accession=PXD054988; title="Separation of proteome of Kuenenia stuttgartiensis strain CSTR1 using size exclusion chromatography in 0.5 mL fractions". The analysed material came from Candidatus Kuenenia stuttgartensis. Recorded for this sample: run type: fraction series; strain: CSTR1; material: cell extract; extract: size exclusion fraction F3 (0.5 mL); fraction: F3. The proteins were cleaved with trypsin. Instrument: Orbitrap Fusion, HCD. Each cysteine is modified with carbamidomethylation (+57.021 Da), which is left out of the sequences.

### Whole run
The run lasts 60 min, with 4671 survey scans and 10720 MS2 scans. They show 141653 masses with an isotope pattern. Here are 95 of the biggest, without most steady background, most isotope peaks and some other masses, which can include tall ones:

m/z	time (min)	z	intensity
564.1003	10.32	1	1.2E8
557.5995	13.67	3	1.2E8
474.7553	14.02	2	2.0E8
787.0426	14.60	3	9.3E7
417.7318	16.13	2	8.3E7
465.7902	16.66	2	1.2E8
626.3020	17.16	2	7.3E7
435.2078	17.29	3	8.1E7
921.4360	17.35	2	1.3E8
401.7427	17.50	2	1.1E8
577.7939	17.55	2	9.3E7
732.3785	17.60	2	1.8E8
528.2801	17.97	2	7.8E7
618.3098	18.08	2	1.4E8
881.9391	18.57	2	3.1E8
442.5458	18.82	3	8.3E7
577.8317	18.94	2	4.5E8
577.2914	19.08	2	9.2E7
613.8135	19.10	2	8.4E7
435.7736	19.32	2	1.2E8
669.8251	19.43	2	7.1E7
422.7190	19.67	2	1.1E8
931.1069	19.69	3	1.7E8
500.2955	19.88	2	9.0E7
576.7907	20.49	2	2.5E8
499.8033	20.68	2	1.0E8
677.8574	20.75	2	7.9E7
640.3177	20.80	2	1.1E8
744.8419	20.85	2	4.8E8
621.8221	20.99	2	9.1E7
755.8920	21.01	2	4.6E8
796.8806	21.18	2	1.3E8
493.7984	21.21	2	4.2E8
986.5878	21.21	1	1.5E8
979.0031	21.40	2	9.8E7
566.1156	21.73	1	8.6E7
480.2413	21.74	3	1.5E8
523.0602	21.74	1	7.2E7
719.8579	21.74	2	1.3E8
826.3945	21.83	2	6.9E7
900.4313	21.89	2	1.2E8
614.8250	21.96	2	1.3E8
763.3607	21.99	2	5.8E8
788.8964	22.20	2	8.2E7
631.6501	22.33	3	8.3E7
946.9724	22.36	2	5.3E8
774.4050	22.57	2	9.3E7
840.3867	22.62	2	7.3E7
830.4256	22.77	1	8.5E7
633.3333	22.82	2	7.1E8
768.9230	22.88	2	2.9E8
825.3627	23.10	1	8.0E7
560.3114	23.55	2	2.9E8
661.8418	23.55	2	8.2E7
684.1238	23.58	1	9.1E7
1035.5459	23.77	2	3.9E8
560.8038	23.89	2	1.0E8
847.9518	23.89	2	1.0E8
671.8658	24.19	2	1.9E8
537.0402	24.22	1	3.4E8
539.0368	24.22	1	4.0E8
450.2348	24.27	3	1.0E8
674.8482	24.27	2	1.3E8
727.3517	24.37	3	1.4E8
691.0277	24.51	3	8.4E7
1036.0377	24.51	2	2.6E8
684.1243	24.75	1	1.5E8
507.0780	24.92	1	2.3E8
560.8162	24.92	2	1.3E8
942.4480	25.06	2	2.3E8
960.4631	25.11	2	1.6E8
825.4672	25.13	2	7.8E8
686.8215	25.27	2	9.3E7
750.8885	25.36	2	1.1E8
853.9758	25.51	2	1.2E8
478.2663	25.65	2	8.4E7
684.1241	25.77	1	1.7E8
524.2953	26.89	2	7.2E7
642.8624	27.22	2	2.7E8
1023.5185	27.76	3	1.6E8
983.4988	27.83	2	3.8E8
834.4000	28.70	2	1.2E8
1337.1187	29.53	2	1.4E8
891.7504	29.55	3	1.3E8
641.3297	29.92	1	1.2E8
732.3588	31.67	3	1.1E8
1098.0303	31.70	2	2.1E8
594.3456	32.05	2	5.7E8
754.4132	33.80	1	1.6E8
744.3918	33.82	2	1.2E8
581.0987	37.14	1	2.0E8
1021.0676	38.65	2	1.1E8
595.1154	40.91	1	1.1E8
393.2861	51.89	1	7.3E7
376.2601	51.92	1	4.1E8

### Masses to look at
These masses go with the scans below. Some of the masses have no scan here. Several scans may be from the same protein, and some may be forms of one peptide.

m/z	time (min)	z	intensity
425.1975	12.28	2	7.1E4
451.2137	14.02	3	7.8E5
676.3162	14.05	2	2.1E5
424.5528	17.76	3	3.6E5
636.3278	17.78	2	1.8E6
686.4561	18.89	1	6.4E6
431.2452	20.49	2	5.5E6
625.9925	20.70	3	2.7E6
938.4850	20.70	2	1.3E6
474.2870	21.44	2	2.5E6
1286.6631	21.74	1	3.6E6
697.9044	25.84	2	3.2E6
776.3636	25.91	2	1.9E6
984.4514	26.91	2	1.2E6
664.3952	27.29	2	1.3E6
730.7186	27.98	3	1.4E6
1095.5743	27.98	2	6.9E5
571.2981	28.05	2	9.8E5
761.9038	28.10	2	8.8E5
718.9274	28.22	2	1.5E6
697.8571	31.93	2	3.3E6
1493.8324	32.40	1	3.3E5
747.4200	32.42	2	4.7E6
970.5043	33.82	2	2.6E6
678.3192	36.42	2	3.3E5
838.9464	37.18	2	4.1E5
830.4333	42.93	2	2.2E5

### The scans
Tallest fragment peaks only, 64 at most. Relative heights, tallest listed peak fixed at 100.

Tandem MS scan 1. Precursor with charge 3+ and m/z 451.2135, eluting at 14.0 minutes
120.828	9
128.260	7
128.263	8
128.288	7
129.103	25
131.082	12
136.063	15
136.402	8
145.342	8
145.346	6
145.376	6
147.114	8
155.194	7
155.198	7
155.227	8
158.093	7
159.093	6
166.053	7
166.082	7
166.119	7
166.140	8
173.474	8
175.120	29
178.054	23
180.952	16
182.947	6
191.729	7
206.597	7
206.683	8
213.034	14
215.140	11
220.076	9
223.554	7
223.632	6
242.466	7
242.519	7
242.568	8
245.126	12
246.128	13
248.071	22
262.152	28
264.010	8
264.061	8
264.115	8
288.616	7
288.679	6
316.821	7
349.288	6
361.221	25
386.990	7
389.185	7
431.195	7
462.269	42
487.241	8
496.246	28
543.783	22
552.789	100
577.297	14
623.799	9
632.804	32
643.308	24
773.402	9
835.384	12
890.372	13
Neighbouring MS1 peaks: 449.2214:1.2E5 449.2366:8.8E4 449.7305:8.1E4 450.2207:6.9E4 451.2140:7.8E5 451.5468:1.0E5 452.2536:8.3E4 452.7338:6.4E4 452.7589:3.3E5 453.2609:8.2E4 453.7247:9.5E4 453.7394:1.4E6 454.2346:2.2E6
Leading candidate: SCIREEDTVSR
Estimated confidence: very strong, 99%
Alternative assignments: nothing close
From: Putative diguanylate cyclase (KsCSTR_03120, Q1PY13, Kuenenia stuttgartiensis)
Matched peaks: 552.79 is y9 2+ | 462.27 is y4 | 632.80 is y10 2+ | 175.12 is y1 | 496.25 is y8 2+ | 262.15 is y2 | 361.22 is y3 | 543.78 is y9-H2O 2+ | 248.07 is b2 | 577.30 is y5 | 890.37 is b7 | 835.38 is y7 | 245.13 is y2-NH3 | 623.80 is y10-H2O 2+ | 220.08 is a2 | 487.24 is y8-H2O 2+ | 158.09 is y1-NH3

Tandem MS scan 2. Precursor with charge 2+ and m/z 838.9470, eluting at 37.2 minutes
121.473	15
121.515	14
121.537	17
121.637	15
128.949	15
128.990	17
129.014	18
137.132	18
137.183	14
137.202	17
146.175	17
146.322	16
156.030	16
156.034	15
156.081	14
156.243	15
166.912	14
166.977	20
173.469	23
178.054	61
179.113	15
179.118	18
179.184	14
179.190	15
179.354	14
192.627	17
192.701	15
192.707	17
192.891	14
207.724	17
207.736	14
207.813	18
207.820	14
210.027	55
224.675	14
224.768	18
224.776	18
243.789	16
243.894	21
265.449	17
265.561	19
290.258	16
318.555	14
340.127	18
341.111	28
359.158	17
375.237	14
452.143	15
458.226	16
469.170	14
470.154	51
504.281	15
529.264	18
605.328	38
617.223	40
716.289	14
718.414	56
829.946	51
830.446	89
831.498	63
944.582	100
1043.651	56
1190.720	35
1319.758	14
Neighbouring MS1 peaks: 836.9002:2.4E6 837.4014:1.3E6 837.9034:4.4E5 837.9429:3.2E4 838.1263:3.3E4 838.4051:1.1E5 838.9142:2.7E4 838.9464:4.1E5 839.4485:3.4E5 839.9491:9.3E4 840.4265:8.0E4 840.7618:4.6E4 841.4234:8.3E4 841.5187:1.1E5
Leading candidate: QGGDEFVLLLTEISR
Estimated confidence: very strong, 99%
Alternative assignments: nothing close
From: Putative diguanylate cyclase (KsCSTR_03120, Q1PY13, Kuenenia stuttgartiensis)
Matched peaks: 944.58 is y8 | 830.45 is precursor-H2O 2+ iso1 | 831.50 is y7 | 1043.65 is y9 | 718.41 is y6 | 470.15 is b5-NH3 | 829.95 is precursor-H2O 2+ | 617.22 is b6-NH3 | 605.33 is y5 | 1190.72 is y10 | 341.11 is b4-NH3 | 340.13 is b4-H2O | 504.28 is y4 | 1319.76 is y11 | 716.29 is b7-NH3 | 375.24 is y3 | 469.17 is b5-H2O

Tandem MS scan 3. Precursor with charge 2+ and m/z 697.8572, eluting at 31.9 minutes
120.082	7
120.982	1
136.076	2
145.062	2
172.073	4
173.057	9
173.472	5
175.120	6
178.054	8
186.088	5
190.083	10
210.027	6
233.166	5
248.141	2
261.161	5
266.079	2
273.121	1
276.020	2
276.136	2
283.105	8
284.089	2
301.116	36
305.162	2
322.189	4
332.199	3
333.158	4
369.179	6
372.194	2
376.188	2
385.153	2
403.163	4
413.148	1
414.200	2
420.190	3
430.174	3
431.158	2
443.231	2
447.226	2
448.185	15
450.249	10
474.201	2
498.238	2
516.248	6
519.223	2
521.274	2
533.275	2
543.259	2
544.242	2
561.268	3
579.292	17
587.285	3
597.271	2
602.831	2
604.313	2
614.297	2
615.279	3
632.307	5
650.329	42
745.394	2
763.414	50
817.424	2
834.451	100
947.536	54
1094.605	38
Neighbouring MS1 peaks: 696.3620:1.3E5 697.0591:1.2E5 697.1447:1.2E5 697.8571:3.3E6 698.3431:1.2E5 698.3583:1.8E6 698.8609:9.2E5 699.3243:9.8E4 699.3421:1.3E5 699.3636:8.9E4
Leading candidate: DGQFLALAEQFR
Estimated confidence: very strong, 99%
Alternative assignments: nothing close
From: Uncharacterized protein (KsCSTR_41600, Q1PXL4, Kuenenia stuttgartiensis)
Matched peaks: 834.45 is y7 | 947.54 is y8 | 763.41 is y6 | 650.33 is y5 | 1094.61 is y9 | 301.12 is b3 | 579.29 is y4 | 448.19 is b4 | 450.25 is y3 | 173.06 is b2 | 283.11 is b3-H2O | 120.08 is immonium F | 175.12 is y1 | 233.17 is FL-CO internal | 261.16 is FL internal | 632.31 is b6 | 186.09 is GQ internal | 322.19 is y2 | 333.16 is GQF internal | 420.19 is a4 | 561.27 is b5 | 615.28 is b6-NH3 | 332.20 is FLA internal | 430.17 is b4-H2O | 145.06 is a2 | 305.16 is y2-NH3 | 817.42 is y7-NH3 | 602.83 is y10-H2O 2+ | 544.24 is b5-NH3 | 533.28 is a5 | 614.30 is b6-H2O | 431.16 is b4-NH3 | 604.31 is a6 | 276.14 is QF internal | 248.14 is QF-CO internal | 543.26 is b5-H2O | 284.09 is b3-NH3 | 745.39 is b7 | 273.12 is a3

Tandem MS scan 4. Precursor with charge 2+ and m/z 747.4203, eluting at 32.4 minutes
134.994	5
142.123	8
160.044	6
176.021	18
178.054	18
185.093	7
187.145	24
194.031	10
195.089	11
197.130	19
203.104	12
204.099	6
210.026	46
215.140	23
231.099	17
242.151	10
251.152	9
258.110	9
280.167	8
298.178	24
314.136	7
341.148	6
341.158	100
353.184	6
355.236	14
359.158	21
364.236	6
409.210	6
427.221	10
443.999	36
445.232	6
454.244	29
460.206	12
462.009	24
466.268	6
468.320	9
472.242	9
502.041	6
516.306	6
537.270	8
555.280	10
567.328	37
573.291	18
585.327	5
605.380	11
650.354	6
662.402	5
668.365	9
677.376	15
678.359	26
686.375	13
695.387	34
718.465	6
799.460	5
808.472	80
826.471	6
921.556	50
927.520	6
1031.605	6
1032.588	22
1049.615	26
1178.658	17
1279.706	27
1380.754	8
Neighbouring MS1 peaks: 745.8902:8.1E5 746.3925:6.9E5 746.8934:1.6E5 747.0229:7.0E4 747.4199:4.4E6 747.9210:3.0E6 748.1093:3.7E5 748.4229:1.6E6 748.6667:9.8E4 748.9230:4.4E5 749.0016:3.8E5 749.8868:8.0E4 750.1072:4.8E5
Leading candidate: ITTEQLLQLIHGQ
Estimated confidence: very strong, 99%
Alternative assignments: nothing close
From: Uncharacterized protein (KsCSTR_41600, Q1PXL4, Kuenenia stuttgartiensis)
Matched peaks: 341.16 is y3 | 808.47 is y7 | 921.56 is y8 | 567.33 is y5 | 695.39 is y6 | 454.24 is y4 | 1279.71 is y11 | 678.36 is y6-NH3 | 1049.62 is y9 | 298.18 is b3-H2O | 187.15 is a2 | 215.14 is b2 | 1032.59 is y9-NH3 | 359.16 is TEQ internal | 197.13 is b2-H2O | 573.29 is b5 | 1178.66 is y10 | 231.10 is TE internal | 355.24 is QLL internal | 686.38 is b6 | 203.10 is TT internal | 460.21 is TTEQ internal | 195.09 is HG internal | 427.22 is b4-H2O | 242.15 is QL internal | 555.28 is b5-H2O | 472.24 is TEQL internal | 251.15 is IH internal | 468.32 is LLQL internal | 668.37 is b6-H2O | 258.11 is EQ internal | 1380.75 is y12 | 185.09 is TT-H2O internal | 341.15 is TEQ-H2O internal | 364.24 is LIH internal | 204.10 is y2 | 927.52 is b8 | 445.23 is b4 | 799.46 is b7

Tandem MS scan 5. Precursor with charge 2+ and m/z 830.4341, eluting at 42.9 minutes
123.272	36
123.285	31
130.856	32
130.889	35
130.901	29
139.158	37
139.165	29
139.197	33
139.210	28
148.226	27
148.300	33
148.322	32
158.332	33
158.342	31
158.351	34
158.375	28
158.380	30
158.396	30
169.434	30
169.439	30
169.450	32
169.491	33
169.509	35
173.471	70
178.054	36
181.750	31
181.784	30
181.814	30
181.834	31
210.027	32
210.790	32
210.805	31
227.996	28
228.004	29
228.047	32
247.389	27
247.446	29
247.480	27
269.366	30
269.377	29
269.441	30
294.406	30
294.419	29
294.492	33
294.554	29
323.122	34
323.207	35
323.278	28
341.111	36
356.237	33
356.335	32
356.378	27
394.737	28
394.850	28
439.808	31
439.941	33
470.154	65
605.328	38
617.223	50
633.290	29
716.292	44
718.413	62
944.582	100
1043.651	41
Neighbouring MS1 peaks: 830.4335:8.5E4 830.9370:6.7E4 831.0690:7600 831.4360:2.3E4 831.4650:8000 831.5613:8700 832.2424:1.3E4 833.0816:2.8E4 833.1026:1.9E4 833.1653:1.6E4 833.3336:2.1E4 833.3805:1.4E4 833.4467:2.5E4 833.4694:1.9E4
Compared with scan 2, this peptide measures about 17.03 Da lighter. Recurring here: that scan's y5, y6, y8 and y9.
Leading candidate: [Gln->pyro-Glu]-QGGDEFVLLLTEISR
Estimated confidence: strong, 90%
Alternative assignments: nothing close
From: Putative diguanylate cyclase (KsCSTR_03120, Q1PY13, Kuenenia stuttgartiensis)
Matched peaks: 944.58 is y8 | 470.15 is b5 | 718.41 is y6 | 617.22 is b6 | 716.29 is b7 | 1043.65 is y9 | 605.33 is y5 | 341.11 is b4

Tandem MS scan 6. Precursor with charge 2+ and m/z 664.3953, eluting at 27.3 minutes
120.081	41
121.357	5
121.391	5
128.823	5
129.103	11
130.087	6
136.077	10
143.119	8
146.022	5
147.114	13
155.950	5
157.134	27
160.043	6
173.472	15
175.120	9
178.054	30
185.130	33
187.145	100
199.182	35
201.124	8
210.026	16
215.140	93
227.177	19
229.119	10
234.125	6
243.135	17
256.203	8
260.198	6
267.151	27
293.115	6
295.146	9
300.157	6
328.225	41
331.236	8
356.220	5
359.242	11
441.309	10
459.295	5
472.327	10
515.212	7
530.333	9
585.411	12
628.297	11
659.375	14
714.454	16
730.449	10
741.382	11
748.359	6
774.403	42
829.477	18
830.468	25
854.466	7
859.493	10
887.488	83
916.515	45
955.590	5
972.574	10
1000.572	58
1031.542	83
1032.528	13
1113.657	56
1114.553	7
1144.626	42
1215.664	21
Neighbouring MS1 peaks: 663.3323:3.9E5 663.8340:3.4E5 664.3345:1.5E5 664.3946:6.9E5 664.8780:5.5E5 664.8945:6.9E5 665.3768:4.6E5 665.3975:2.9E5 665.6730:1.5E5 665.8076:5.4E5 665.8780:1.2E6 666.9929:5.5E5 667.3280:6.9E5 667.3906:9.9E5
Leading candidate: TIIILDEAQAIK
Estimated confidence: very strong, 99%
Alternative assignments: nothing close
From: Uncharacterized protein (KsCSTR_41600, Q1PXL4, Kuenenia stuttgartiensis)
Matched peaks: 187.15 is a2 | 215.14 is b2 | 887.49 is y8 | 1000.57 is y9 | 1113.66 is y10 | 774.40 is y7 | 328.23 is b3 | 199.18 is II-CO internal | 185.13 is AI internal | 157.13 is AI-CO internal | 227.18 is II internal | 659.38 is y6 | 147.11 is y1 | 129.10 is y1-H2O | 229.12 is LD internal | 441.31 is b4 | 530.33 is y5 | 331.24 is y3 | 201.12 is LD-CO internal | 260.20 is y2 | 130.09 is y1-NH3 | 459.30 is y4

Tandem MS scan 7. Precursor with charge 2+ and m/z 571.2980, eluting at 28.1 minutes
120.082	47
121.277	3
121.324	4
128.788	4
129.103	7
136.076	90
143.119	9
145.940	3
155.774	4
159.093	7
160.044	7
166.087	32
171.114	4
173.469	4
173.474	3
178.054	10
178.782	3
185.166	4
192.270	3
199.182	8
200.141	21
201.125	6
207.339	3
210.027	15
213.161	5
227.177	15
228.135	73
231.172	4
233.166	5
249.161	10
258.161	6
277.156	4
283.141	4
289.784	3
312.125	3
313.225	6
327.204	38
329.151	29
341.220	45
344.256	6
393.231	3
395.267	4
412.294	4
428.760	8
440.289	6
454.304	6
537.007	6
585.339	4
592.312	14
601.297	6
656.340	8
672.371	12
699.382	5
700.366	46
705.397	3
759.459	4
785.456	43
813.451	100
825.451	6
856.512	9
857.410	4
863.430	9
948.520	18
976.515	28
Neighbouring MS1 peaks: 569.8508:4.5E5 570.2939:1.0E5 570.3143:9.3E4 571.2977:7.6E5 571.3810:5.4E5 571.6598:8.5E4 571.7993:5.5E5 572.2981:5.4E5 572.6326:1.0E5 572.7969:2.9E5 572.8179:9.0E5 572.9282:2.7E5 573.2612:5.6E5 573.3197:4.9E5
Leading candidate: LDRDTVLYF
Estimated confidence: strong, 95%
Alternative assignments: nothing close
From: Antitoxin (KsCSTR_10900, Q1PYL3, Kuenenia stuttgartiensis)
Matched peaks: 813.45 is b7 | 136.08 is immonium Y | 120.08 is immonium F | 700.37 is b6 | 785.46 is a7 | 166.09 is y1 | 329.15 is y2 | 976.52 is b8 | 948.52 is a8 | 672.37 is a6 | 249.16 is LY-CO internal | 601.30 is b5 | 201.13 is a2 | 213.16 is VL internal | 185.17 is VL-CO internal | 277.16 is LY internal

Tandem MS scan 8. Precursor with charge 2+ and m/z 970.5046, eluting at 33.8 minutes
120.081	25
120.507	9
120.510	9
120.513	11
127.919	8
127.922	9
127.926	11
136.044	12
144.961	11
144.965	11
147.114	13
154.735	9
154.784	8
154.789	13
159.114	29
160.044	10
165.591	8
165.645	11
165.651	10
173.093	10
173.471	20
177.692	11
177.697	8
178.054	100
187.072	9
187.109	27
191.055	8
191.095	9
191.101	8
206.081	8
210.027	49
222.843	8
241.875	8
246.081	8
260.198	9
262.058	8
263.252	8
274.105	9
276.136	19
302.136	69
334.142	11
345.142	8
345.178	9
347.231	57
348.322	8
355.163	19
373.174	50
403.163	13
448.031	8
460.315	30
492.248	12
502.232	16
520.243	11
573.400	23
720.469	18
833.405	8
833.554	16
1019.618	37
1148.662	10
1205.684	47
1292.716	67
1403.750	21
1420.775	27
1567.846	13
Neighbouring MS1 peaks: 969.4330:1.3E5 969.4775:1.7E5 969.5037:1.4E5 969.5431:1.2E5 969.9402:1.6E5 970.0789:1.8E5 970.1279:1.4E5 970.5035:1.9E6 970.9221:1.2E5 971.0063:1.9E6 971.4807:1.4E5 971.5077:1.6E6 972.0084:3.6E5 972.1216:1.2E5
Leading candidate: SVDAFQSGEGELFLISLK
Estimated confidence: very strong, 99%
Alternative assignments: nothing close
From: Uncharacterized protein (KsCSTR_41600, Q1PXL4, Kuenenia stuttgartiensis)
Matched peaks: 302.14 is b3 | 1292.72 is y12 | 347.23 is y3 | 373.17 is b4 | 1205.68 is y11 | 1019.62 is y9 | 460.32 is y4 | 159.11 is a2 | 1420.78 is y13 | 187.11 is b2 | 120.08 is immonium F | 573.40 is y5 | 1403.75 is y13-NH3 | 355.16 is b4-H2O | 276.14 is FQ internal | 720.47 is y6 | 833.55 is y7 | 502.23 is b5-H2O | 147.11 is y1 | 1567.85 is y14 | 492.25 is a5 | 520.24 is b5 | 334.14 is DAF internal | 1148.66 is y10 | 274.11 is SGE internal | 187.07 is DA internal | 345.18 is a4 | 260.20 is y2

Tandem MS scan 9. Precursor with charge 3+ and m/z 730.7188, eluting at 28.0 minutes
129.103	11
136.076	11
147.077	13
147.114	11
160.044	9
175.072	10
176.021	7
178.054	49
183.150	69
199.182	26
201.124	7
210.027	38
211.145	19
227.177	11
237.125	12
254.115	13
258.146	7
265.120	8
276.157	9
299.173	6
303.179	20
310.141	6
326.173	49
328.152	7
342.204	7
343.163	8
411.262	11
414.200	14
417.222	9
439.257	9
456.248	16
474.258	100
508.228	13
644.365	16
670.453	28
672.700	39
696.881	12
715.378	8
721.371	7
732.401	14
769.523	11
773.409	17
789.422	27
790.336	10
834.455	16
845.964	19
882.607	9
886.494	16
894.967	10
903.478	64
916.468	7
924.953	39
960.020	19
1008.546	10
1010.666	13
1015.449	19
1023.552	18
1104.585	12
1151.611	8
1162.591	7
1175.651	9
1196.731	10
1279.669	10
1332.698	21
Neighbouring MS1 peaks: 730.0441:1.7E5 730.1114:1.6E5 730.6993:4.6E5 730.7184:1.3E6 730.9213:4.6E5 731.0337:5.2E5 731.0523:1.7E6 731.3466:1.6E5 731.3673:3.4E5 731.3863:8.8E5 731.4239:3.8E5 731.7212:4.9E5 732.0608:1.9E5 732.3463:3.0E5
Leading candidate: SSPIDINALQQHLEGIPTEK
Estimated confidence: very strong, 99%
Alternative assignments: nothing close
From: Uncharacterized protein (KsCSTR_33870, Q1Q4A6, Kuenenia stuttgartiensis)
Matched peaks: 474.26 is y4 | 903.48 is y16 2+ | 326.17 is PID internal | 672.70 is y18 3+ | 789.42 is y14 2+ | 960.02 is y17 2+ | 845.96 is y15 2+ | 1023.55 is y9 | 773.41 is y7 | 886.49 is y8 | 644.37 is y6 | 456.25 is y4-H2O | 414.20 is DINA internal | 732.40 is y13 2+ | 147.08 is a2 | 254.12 is b3-H2O | 696.88 is y12 2+ | 147.11 is y1 | 129.10 is y1-H2O | 894.97 is y16-NH3 2+ | 1279.67 is y11 | 175.07 is b2 | 1008.55 is y18 2+ | 276.16 is y2 | 439.26 is PIDI internal | 1151.61 is y10 | 343.16 is DIN internal | 258.15 is y2-H2O | 328.15 is PTE internal | 342.20 is IDI internal | 310.14 is PTE-H2O internal | 299.17 is INA internal

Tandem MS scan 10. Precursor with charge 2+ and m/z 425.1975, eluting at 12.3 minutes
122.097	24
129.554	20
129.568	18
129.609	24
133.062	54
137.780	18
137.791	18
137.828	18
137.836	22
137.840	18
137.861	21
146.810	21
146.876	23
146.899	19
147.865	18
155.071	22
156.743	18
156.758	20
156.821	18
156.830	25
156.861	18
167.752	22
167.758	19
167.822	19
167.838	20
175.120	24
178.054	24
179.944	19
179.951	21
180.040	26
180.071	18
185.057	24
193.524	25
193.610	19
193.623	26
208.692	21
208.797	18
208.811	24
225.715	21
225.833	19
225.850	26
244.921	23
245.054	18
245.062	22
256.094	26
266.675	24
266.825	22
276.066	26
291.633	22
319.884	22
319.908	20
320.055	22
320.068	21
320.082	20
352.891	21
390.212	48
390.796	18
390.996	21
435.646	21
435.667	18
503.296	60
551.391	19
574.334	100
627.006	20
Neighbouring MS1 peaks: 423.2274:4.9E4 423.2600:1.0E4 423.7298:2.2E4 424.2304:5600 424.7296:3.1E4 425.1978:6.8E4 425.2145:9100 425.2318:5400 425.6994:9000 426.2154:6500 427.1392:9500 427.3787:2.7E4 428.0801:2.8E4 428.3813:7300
Leading candidate: DCAISQR
Estimated confidence: weak, 60%
Alternative assignments: other, weak, 40%
From: Antitoxin (KsCSTR_10900, Q1PYL3, Kuenenia stuttgartiensis), if the peptide is right
Matched peaks: 574.33 is y5 | 503.30 is y4 | 390.21 is y3 | 276.07 is b2 | 175.12 is y1

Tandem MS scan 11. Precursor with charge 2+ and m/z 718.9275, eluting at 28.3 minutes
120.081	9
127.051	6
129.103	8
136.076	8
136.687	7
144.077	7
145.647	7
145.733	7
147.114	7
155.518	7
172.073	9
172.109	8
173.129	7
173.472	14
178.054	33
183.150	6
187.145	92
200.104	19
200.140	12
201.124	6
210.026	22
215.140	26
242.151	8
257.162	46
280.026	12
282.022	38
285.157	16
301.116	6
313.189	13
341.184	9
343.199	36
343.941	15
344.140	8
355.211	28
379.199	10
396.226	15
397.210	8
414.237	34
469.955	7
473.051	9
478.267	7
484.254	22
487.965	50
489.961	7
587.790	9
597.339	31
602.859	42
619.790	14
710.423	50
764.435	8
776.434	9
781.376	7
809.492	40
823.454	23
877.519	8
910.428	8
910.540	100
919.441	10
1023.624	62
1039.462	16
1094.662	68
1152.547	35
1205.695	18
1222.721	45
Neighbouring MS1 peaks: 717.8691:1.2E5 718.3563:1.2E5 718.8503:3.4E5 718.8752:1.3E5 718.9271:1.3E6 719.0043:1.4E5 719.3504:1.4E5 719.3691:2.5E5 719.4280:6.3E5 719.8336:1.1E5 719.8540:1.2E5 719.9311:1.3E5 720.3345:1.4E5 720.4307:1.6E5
Leading candidate: TIQALTVILEHAK
Estimated confidence: very strong, 99%
Alternative assignments: nothing close
From: Uncharacterized protein (KsCSTR_41600, Q1PXL4, Kuenenia stuttgartiensis)
Matched peaks: 910.54 is y8 | 187.15 is a2 | 1094.66 is y10 | 1023.62 is y9 | 710.42 is y6 | 1222.72 is y11 | 602.86 is y11-H2O 2+ | 809.49 is y7 | 343.20 is b3 | 414.24 is b4 | 597.34 is y5 | 355.21 is y3 | 215.14 is b2 | 484.25 is y4 | 200.10 is QA internal | 1205.70 is y11-NH3 | 396.23 is b4-H2O | 313.19 is IQA internal | 200.14 is y2-H2O | 242.15 is IQ internal | 397.21 is b4-NH3 | 129.10 is y1-H2O | 172.11 is QA-CO internal | 147.11 is y1 | 201.12 is y2-NH3

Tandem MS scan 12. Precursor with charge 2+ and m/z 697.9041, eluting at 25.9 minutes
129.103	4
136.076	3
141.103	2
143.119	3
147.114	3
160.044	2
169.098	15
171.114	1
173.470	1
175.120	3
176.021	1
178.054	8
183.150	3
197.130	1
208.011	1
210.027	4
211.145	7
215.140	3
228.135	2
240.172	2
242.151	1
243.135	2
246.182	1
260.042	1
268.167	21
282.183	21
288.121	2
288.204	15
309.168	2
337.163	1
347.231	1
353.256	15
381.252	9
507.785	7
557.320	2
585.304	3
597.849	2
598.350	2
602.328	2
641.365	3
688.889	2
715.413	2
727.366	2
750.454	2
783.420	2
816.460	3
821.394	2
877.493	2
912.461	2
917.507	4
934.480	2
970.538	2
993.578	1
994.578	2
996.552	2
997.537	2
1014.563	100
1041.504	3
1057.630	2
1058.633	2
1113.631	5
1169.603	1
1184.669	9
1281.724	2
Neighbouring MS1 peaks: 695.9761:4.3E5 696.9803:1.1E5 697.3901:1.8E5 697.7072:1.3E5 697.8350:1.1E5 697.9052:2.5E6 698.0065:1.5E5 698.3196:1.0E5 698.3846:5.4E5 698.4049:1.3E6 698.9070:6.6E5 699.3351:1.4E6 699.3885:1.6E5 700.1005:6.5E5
Leading candidate: IPAVPTTLQADLR
Estimated confidence: very strong, 99%
Alternative assignments: nothing close
From: Uncharacterized protein (KsCSTR_41600, Q1PXL4, Kuenenia stuttgartiensis)
Matched peaks: 1014.56 is y9 | 282.18 is b3 | 268.17 is PAV internal | 169.10 is PA internal | 288.20 is y2 | 353.26 is a4 | 381.25 is b4 | 1184.67 is y11 | 507.79 is y9 2+ | 211.15 is b2 | 1113.63 is y10 | 917.51 is y8 | 641.37 is y12 2+ | 816.46 is y7 | 183.15 is a2 | 585.30 is y5-NH3 | 143.12 is AV-CO internal | 215.14 is TL internal | 175.12 is y1 | 996.55 is y9-H2O | 715.41 is y6 | 1281.72 is y12 | 557.32 is y10 2+ | 602.33 is y5 | 141.10 is PA-CO internal | 997.54 is y9-NH3 | 242.15 is LQ internal | 171.11 is AV internal | 197.13 is VP internal

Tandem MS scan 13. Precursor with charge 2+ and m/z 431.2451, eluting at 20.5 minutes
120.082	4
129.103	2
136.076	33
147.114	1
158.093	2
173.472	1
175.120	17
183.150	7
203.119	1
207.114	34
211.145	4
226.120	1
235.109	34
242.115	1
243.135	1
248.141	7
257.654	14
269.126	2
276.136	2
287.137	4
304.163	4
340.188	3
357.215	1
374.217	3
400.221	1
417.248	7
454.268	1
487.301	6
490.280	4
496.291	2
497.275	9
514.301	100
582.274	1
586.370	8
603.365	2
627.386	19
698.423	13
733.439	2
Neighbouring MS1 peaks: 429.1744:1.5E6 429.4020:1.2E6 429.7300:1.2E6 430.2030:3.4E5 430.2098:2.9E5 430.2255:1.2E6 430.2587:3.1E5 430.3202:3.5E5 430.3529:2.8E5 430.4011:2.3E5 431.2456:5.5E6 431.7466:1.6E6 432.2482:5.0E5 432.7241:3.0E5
Leading candidate: YAIPIER
Estimated confidence: very strong, 99%
Alternative assignments: nothing close
From: Uncharacterized protein (KsCSTR_41600, Q1PXL4, Kuenenia stuttgartiensis)
Matched peaks: 514.30 is y4 | 235.11 is b2 | 207.11 is a2 | 136.08 is immonium Y | 627.39 is y5 | 175.12 is y1 | 257.65 is y4 2+ | 698.42 is y6 | 497.28 is y4-NH3 | 183.15 is IP-CO internal | 417.25 is y3 | 304.16 is y2 | 211.15 is IP internal | 287.14 is y2-NH3 | 340.19 is PIE internal | 496.29 is y4-H2O | 158.09 is y1-NH3 | 400.22 is y3-NH3 | 243.14 is IE internal

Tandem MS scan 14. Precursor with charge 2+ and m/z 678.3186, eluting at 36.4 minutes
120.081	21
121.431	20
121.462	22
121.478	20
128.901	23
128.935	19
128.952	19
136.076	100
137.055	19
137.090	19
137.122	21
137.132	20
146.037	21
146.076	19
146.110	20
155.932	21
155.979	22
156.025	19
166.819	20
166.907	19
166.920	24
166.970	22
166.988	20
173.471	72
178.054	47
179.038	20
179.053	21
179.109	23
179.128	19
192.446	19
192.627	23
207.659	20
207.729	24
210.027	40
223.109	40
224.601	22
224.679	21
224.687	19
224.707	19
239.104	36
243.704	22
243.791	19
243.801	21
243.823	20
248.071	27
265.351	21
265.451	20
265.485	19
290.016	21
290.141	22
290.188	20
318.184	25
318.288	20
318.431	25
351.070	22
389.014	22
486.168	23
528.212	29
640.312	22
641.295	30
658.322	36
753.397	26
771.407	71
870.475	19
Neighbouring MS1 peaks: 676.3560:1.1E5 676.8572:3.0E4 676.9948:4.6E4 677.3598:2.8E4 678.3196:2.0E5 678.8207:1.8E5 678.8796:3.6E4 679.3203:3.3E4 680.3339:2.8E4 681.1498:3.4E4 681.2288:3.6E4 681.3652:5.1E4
Leading candidate: QGPFDLLVCSYG
Estimated confidence: moderate, 80%
Alternative assignments: other, very weak, 20%
From: Uncharacterized protein (KsCSTR_41600, Q1PXL4, Kuenenia stuttgartiensis), if the peptide is right
Matched peaks: 136.08 is immonium Y | 771.41 is b7 | 239.10 is y2 | 658.32 is b6 | 641.30 is b6-NH3 | 528.21 is b5-NH3 | 753.40 is b7-H2O | 486.17 is y4 | 640.31 is b6-H2O | 120.08 is immonium F | 870.48 is b8

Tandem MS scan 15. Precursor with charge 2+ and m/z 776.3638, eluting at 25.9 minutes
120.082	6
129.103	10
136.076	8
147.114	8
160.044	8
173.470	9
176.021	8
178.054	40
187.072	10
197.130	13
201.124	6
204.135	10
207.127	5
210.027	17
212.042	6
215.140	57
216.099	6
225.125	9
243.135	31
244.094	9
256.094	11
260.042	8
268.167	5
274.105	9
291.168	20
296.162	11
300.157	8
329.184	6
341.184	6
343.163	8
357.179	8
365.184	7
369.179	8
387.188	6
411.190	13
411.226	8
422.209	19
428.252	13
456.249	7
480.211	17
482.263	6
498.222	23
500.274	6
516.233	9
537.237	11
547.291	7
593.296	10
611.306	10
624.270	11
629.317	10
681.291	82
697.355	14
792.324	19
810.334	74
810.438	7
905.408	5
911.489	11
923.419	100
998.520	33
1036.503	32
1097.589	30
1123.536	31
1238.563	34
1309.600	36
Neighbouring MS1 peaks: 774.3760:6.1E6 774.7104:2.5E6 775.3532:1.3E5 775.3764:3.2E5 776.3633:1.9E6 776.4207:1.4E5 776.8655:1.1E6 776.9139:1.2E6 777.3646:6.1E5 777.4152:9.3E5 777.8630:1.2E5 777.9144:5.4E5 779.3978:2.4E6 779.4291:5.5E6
Leading candidate: ELADSLLEGSDMSGK
Estimated confidence: very strong, 99%
Alternative assignments: nothing close
From: Uncharacterized protein (KsCSTR_41600, Q1PXL4, Kuenenia stuttgartiensis)
Matched peaks: 923.42 is y9 | 681.29 is y7 | 810.33 is y8 | 215.14 is a2 | 1309.60 is y13 | 1238.56 is y12 | 1036.50 is y10 | 243.14 is b2 | 1123.54 is y11 | 498.22 is b5-H2O | 291.17 is y3 | 422.21 is y4 | 792.32 is y8-H2O | 411.19 is b4-H2O | 296.16 is b3-H2O | 624.27 is y6 | 537.24 is y5 | 256.09 is ADS-H2O internal | 611.31 is b6-H2O | 129.10 is y1-H2O | 187.07 is AD internal | 204.14 is y2 | 629.32 is b6 | 516.23 is b5 | 225.13 is b2-H2O | 274.11 is ADS internal | 147.11 is y1 | 300.16 is LAD internal | 387.19 is LADS internal | 201.12 is SL internal | 905.41 is y9-H2O

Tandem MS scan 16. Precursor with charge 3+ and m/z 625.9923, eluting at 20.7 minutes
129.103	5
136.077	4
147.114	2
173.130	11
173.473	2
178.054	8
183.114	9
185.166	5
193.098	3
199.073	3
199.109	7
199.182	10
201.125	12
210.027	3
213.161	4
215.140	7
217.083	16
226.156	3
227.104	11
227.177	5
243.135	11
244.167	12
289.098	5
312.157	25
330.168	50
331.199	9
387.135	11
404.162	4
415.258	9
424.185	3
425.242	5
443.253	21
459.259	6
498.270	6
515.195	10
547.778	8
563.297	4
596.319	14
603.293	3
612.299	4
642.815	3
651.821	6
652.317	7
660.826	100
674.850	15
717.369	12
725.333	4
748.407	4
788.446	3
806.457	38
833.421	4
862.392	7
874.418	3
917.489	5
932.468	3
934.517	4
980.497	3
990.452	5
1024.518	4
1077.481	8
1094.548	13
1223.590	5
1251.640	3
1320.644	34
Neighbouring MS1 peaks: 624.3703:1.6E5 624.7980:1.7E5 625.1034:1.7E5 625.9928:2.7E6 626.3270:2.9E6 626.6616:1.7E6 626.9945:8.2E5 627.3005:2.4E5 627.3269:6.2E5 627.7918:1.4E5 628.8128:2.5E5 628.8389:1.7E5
Leading candidate: ISELIPECQPIHQSPK
Estimated confidence: very strong, 99%
Alternative assignments: nothing close
From: Exported protein (KsCSTR_21230, Q1Q303, Kuenenia stuttgartiensis)
Matched peaks: 660.83 is y11 2+ | 330.17 is b3 | 806.46 is y7 | 1320.64 is y11 | 312.16 is b3-H2O | 443.25 is b4 | 217.08 is SE internal | 596.32 is y5 | 1094.55 is y9 | 244.17 is y2 | 717.37 is y12 2+ | 201.13 is b2 | 227.10 is PE internal | 387.14 is PEC internal | 243.14 is EL internal | 173.13 is a2 | 199.18 is LI-CO internal | 515.20 is PECQ internal | 331.20 is y3 | 183.11 is b2-H2O | 415.26 is a4 | 547.78 is y9 2+ | 652.32 is y11-NH3 2+ | 199.11 is PE-CO internal | 215.14 is EL-CO internal | 651.82 is y11-H2O 2+ | 459.26 is y4 | 227.18 is LI internal | 917.49 is y8-NH3 | 1223.59 is y10 | 425.24 is b4-H2O | 289.10 is CQ internal | 129.10 is y1-H2O | 934.52 is y8 | 612.30 is y10 2+ | 725.33 is PECQPI internal | 563.30 is PIHQS internal | 199.07 is SE-H2O internal | 603.29 is y10-H2O 2+ | 226.16 is y2-H2O | 788.45 is y7-H2O | 147.11 is y1

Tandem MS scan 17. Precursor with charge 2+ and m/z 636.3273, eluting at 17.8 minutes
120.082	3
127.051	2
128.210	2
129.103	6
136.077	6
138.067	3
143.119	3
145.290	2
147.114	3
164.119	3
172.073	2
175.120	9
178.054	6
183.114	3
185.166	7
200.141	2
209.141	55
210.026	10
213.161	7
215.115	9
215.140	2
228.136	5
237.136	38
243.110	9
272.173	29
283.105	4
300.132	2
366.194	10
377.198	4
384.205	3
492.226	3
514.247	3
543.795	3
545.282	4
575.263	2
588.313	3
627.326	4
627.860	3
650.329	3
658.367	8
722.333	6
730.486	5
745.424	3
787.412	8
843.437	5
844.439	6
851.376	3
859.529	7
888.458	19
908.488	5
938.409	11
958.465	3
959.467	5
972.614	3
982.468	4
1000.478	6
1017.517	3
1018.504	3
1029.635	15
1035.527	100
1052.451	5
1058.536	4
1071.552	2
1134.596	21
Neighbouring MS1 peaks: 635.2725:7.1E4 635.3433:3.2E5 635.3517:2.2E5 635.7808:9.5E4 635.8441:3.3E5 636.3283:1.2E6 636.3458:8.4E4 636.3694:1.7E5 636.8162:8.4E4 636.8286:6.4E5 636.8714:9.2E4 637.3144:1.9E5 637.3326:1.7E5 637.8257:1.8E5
Leading candidate: HVFTEINQQR
Estimated confidence: very strong, 99%
Alternative assignments: nothing close
From: Uncharacterized protein (KsCSTR_41600, Q1PXL4, Kuenenia stuttgartiensis)
Matched peaks: 1035.53 is y8 | 209.14 is a2 | 237.14 is b2 | 1134.60 is y9 | 888.46 is y7 | 366.19 is b3-H2O | 175.12 is y1 | 215.12 is NQ-CO internal | 243.11 is NQ internal | 787.41 is y6 | 658.37 is y5 | 228.14 is IN internal | 545.28 is y4 | 627.33 is precursor-H2O 2+ | 384.21 is b3 | 1017.52 is y8-H2O | 1018.50 is y8-NH3 | 120.08 is immonium F | 200.14 is IN-CO internal

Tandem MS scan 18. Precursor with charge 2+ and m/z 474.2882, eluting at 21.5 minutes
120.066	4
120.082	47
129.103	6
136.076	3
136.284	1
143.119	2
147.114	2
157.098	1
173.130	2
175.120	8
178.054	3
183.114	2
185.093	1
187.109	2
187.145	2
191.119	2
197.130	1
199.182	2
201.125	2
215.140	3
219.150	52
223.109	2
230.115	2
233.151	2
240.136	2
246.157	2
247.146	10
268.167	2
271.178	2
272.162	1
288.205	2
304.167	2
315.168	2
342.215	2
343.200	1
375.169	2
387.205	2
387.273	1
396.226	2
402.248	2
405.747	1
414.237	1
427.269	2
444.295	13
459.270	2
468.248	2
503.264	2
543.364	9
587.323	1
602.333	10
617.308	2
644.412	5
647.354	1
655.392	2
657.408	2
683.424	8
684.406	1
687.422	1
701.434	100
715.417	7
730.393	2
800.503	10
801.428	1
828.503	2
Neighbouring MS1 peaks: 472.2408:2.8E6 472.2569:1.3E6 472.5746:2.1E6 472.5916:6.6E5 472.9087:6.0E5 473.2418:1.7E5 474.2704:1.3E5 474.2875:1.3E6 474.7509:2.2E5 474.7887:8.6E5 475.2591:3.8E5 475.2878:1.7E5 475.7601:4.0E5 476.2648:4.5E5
Leading candidate: FVGTVGVIR
Estimated confidence: very strong, 99%
Alternative assignments: nothing close
From: Putative diguanylate cyclase (KsCSTR_03120, Q1PY13, Kuenenia stuttgartiensis)
Matched peaks: 701.43 is y7 | 219.15 is a2 | 120.08 is immonium F | 444.30 is y4 | 800.50 is y8 | 247.15 is b2 | 543.36 is y5 | 683.42 is y7-H2O | 175.12 is y1 | 129.10 is VG-CO internal | 644.41 is y6 | 173.13 is TV-CO internal | 271.18 is y2-NH3 | 387.21 is b4-H2O | 342.22 is y7-H2O 2+ | 201.13 is TV internal | 304.17 is b3 | 288.21 is y2 | 315.17 is GTVG internal | 427.27 is y4-NH3 | 183.11 is TV-H2O internal | 157.10 is VG internal | 387.27 is y3 | 684.41 is y7-NH3

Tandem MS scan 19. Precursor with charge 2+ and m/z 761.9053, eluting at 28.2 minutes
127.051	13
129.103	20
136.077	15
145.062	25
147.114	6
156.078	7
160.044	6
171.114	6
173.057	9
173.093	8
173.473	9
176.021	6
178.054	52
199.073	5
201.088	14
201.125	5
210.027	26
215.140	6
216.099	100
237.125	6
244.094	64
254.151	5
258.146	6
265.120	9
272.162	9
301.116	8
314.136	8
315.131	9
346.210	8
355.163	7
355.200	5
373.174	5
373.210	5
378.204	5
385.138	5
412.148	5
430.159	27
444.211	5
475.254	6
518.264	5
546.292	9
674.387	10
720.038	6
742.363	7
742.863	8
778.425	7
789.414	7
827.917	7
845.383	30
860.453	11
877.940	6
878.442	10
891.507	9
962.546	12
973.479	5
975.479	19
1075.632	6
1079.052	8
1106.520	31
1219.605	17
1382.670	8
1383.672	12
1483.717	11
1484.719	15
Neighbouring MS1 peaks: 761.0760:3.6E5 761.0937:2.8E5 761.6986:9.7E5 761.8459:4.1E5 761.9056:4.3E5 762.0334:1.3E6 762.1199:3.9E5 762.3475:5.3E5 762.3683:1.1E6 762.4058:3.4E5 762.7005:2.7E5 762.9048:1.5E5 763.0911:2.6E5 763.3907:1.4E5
Against scan 3, the neutral mass is about 128.10 Da heavier. Recurring here: scan 3's b2 and b3. Shifted by that mass: that scan's y5 to 778.43 (y6 here), y6 to 891.51 (y7 here), y7 to 962.55 (y8 here), y8 to 1075.63 (y9 here).
Leading candidate: DGQFLALAEQFRK
Estimated confidence: strong, 90%
Alternative assignments: nothing close
From: Uncharacterized protein (KsCSTR_41600, Q1PXL4, Kuenenia stuttgartiensis)
Matched peaks: 145.06 is a2 | 129.10 is y1-H2O | 962.55 is y8 | 891.51 is y7 | 173.06 is b2 | 301.12 is b3 | 778.43 is y6 | 147.11 is y1 | 1075.63 is y9

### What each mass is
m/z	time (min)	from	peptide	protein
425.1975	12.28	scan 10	DCAISQR (uncertain)	Antitoxin (Q1PYL3), if the peptide is right
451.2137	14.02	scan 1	SCIREEDTVSR	Putative diguanylate cyclase (Q1PY13)
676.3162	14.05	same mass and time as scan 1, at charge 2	SCIREEDTVSR	Putative diguanylate cyclase (Q1PY13)
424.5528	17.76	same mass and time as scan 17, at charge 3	HVFTEINQQR	Uncharacterized protein (Q1PXL4)
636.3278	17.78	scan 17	HVFTEINQQR	Uncharacterized protein (Q1PXL4)
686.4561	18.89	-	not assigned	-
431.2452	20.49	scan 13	YAIPIER	Uncharacterized protein (Q1PXL4)
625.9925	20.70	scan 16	ISELIPECQPIHQSPK	Exported protein (Q1Q303)
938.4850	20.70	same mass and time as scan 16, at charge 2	ISELIPECQPIHQSPK	Exported protein (Q1Q303)
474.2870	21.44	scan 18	FVGTVGVIR	Putative diguanylate cyclase (Q1PY13)
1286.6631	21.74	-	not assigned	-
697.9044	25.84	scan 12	IPAVPTTLQADLR	Uncharacterized protein (Q1PXL4)
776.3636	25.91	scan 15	ELADSLLEGSDMSGK	Uncharacterized protein (Q1PXL4)
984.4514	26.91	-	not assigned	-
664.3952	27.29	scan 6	TIIILDEAQAIK	Uncharacterized protein (Q1PXL4)
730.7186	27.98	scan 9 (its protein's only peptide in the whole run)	SSPIDINALQQHLEGIPTEK	Uncharacterized protein (Q1Q4A6) (rests on one peptide)
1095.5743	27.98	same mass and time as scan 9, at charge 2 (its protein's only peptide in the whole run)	SSPIDINALQQHLEGIPTEK	Uncharacterized protein (Q1Q4A6) (rests on one peptide)
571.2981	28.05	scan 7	LDRDTVLYF	Antitoxin (Q1PYL3)
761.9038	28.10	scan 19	DGQFLALAEQFRK	Uncharacterized protein (Q1PXL4)
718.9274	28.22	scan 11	TIQALTVILEHAK	Uncharacterized protein (Q1PXL4)
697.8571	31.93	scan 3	DGQFLALAEQFR	Uncharacterized protein (Q1PXL4)
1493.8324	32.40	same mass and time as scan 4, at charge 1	ITTEQLLQLIHGQ	Uncharacterized protein (Q1PXL4)
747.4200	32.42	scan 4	ITTEQLLQLIHGQ	Uncharacterized protein (Q1PXL4)
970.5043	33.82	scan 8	SVDAFQSGEGELFLISLK	Uncharacterized protein (Q1PXL4)
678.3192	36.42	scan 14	QGPFDLLVCSYG (uncertain)	Uncharacterized protein (Q1PXL4), if the peptide is right
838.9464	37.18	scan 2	QGGDEFVLLLTEISR	Putative diguanylate cyclase (Q1PY13)
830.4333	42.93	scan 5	[Gln->pyro-Glu]-QGGDEFVLLLTEISR	Putative diguanylate cyclase (Q1PY13)

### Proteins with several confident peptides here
- Scans 1, 2, 5 and 18: 3 peptides of Putative diguanylate cyclase (KsCSTR_03120, Q1PY13, Kuenenia stuttgartiensis). These scans cover residues 279-287 and 494-519 of its 857 residues.
- Scans 3, 4, 6, 8, 11, 12, 13, 15, 17 and 19: 10 peptides of Uncharacterized protein (KsCSTR_41600, Q1PXL4, Kuenenia stuttgartiensis). These scans cover residues 716-725, 848-860, 916-928, 959-971, 1042-1053, 1108-1114, 1273-1290 and 1356-1383 of its 1383 residues. Scan 14 may belong here too.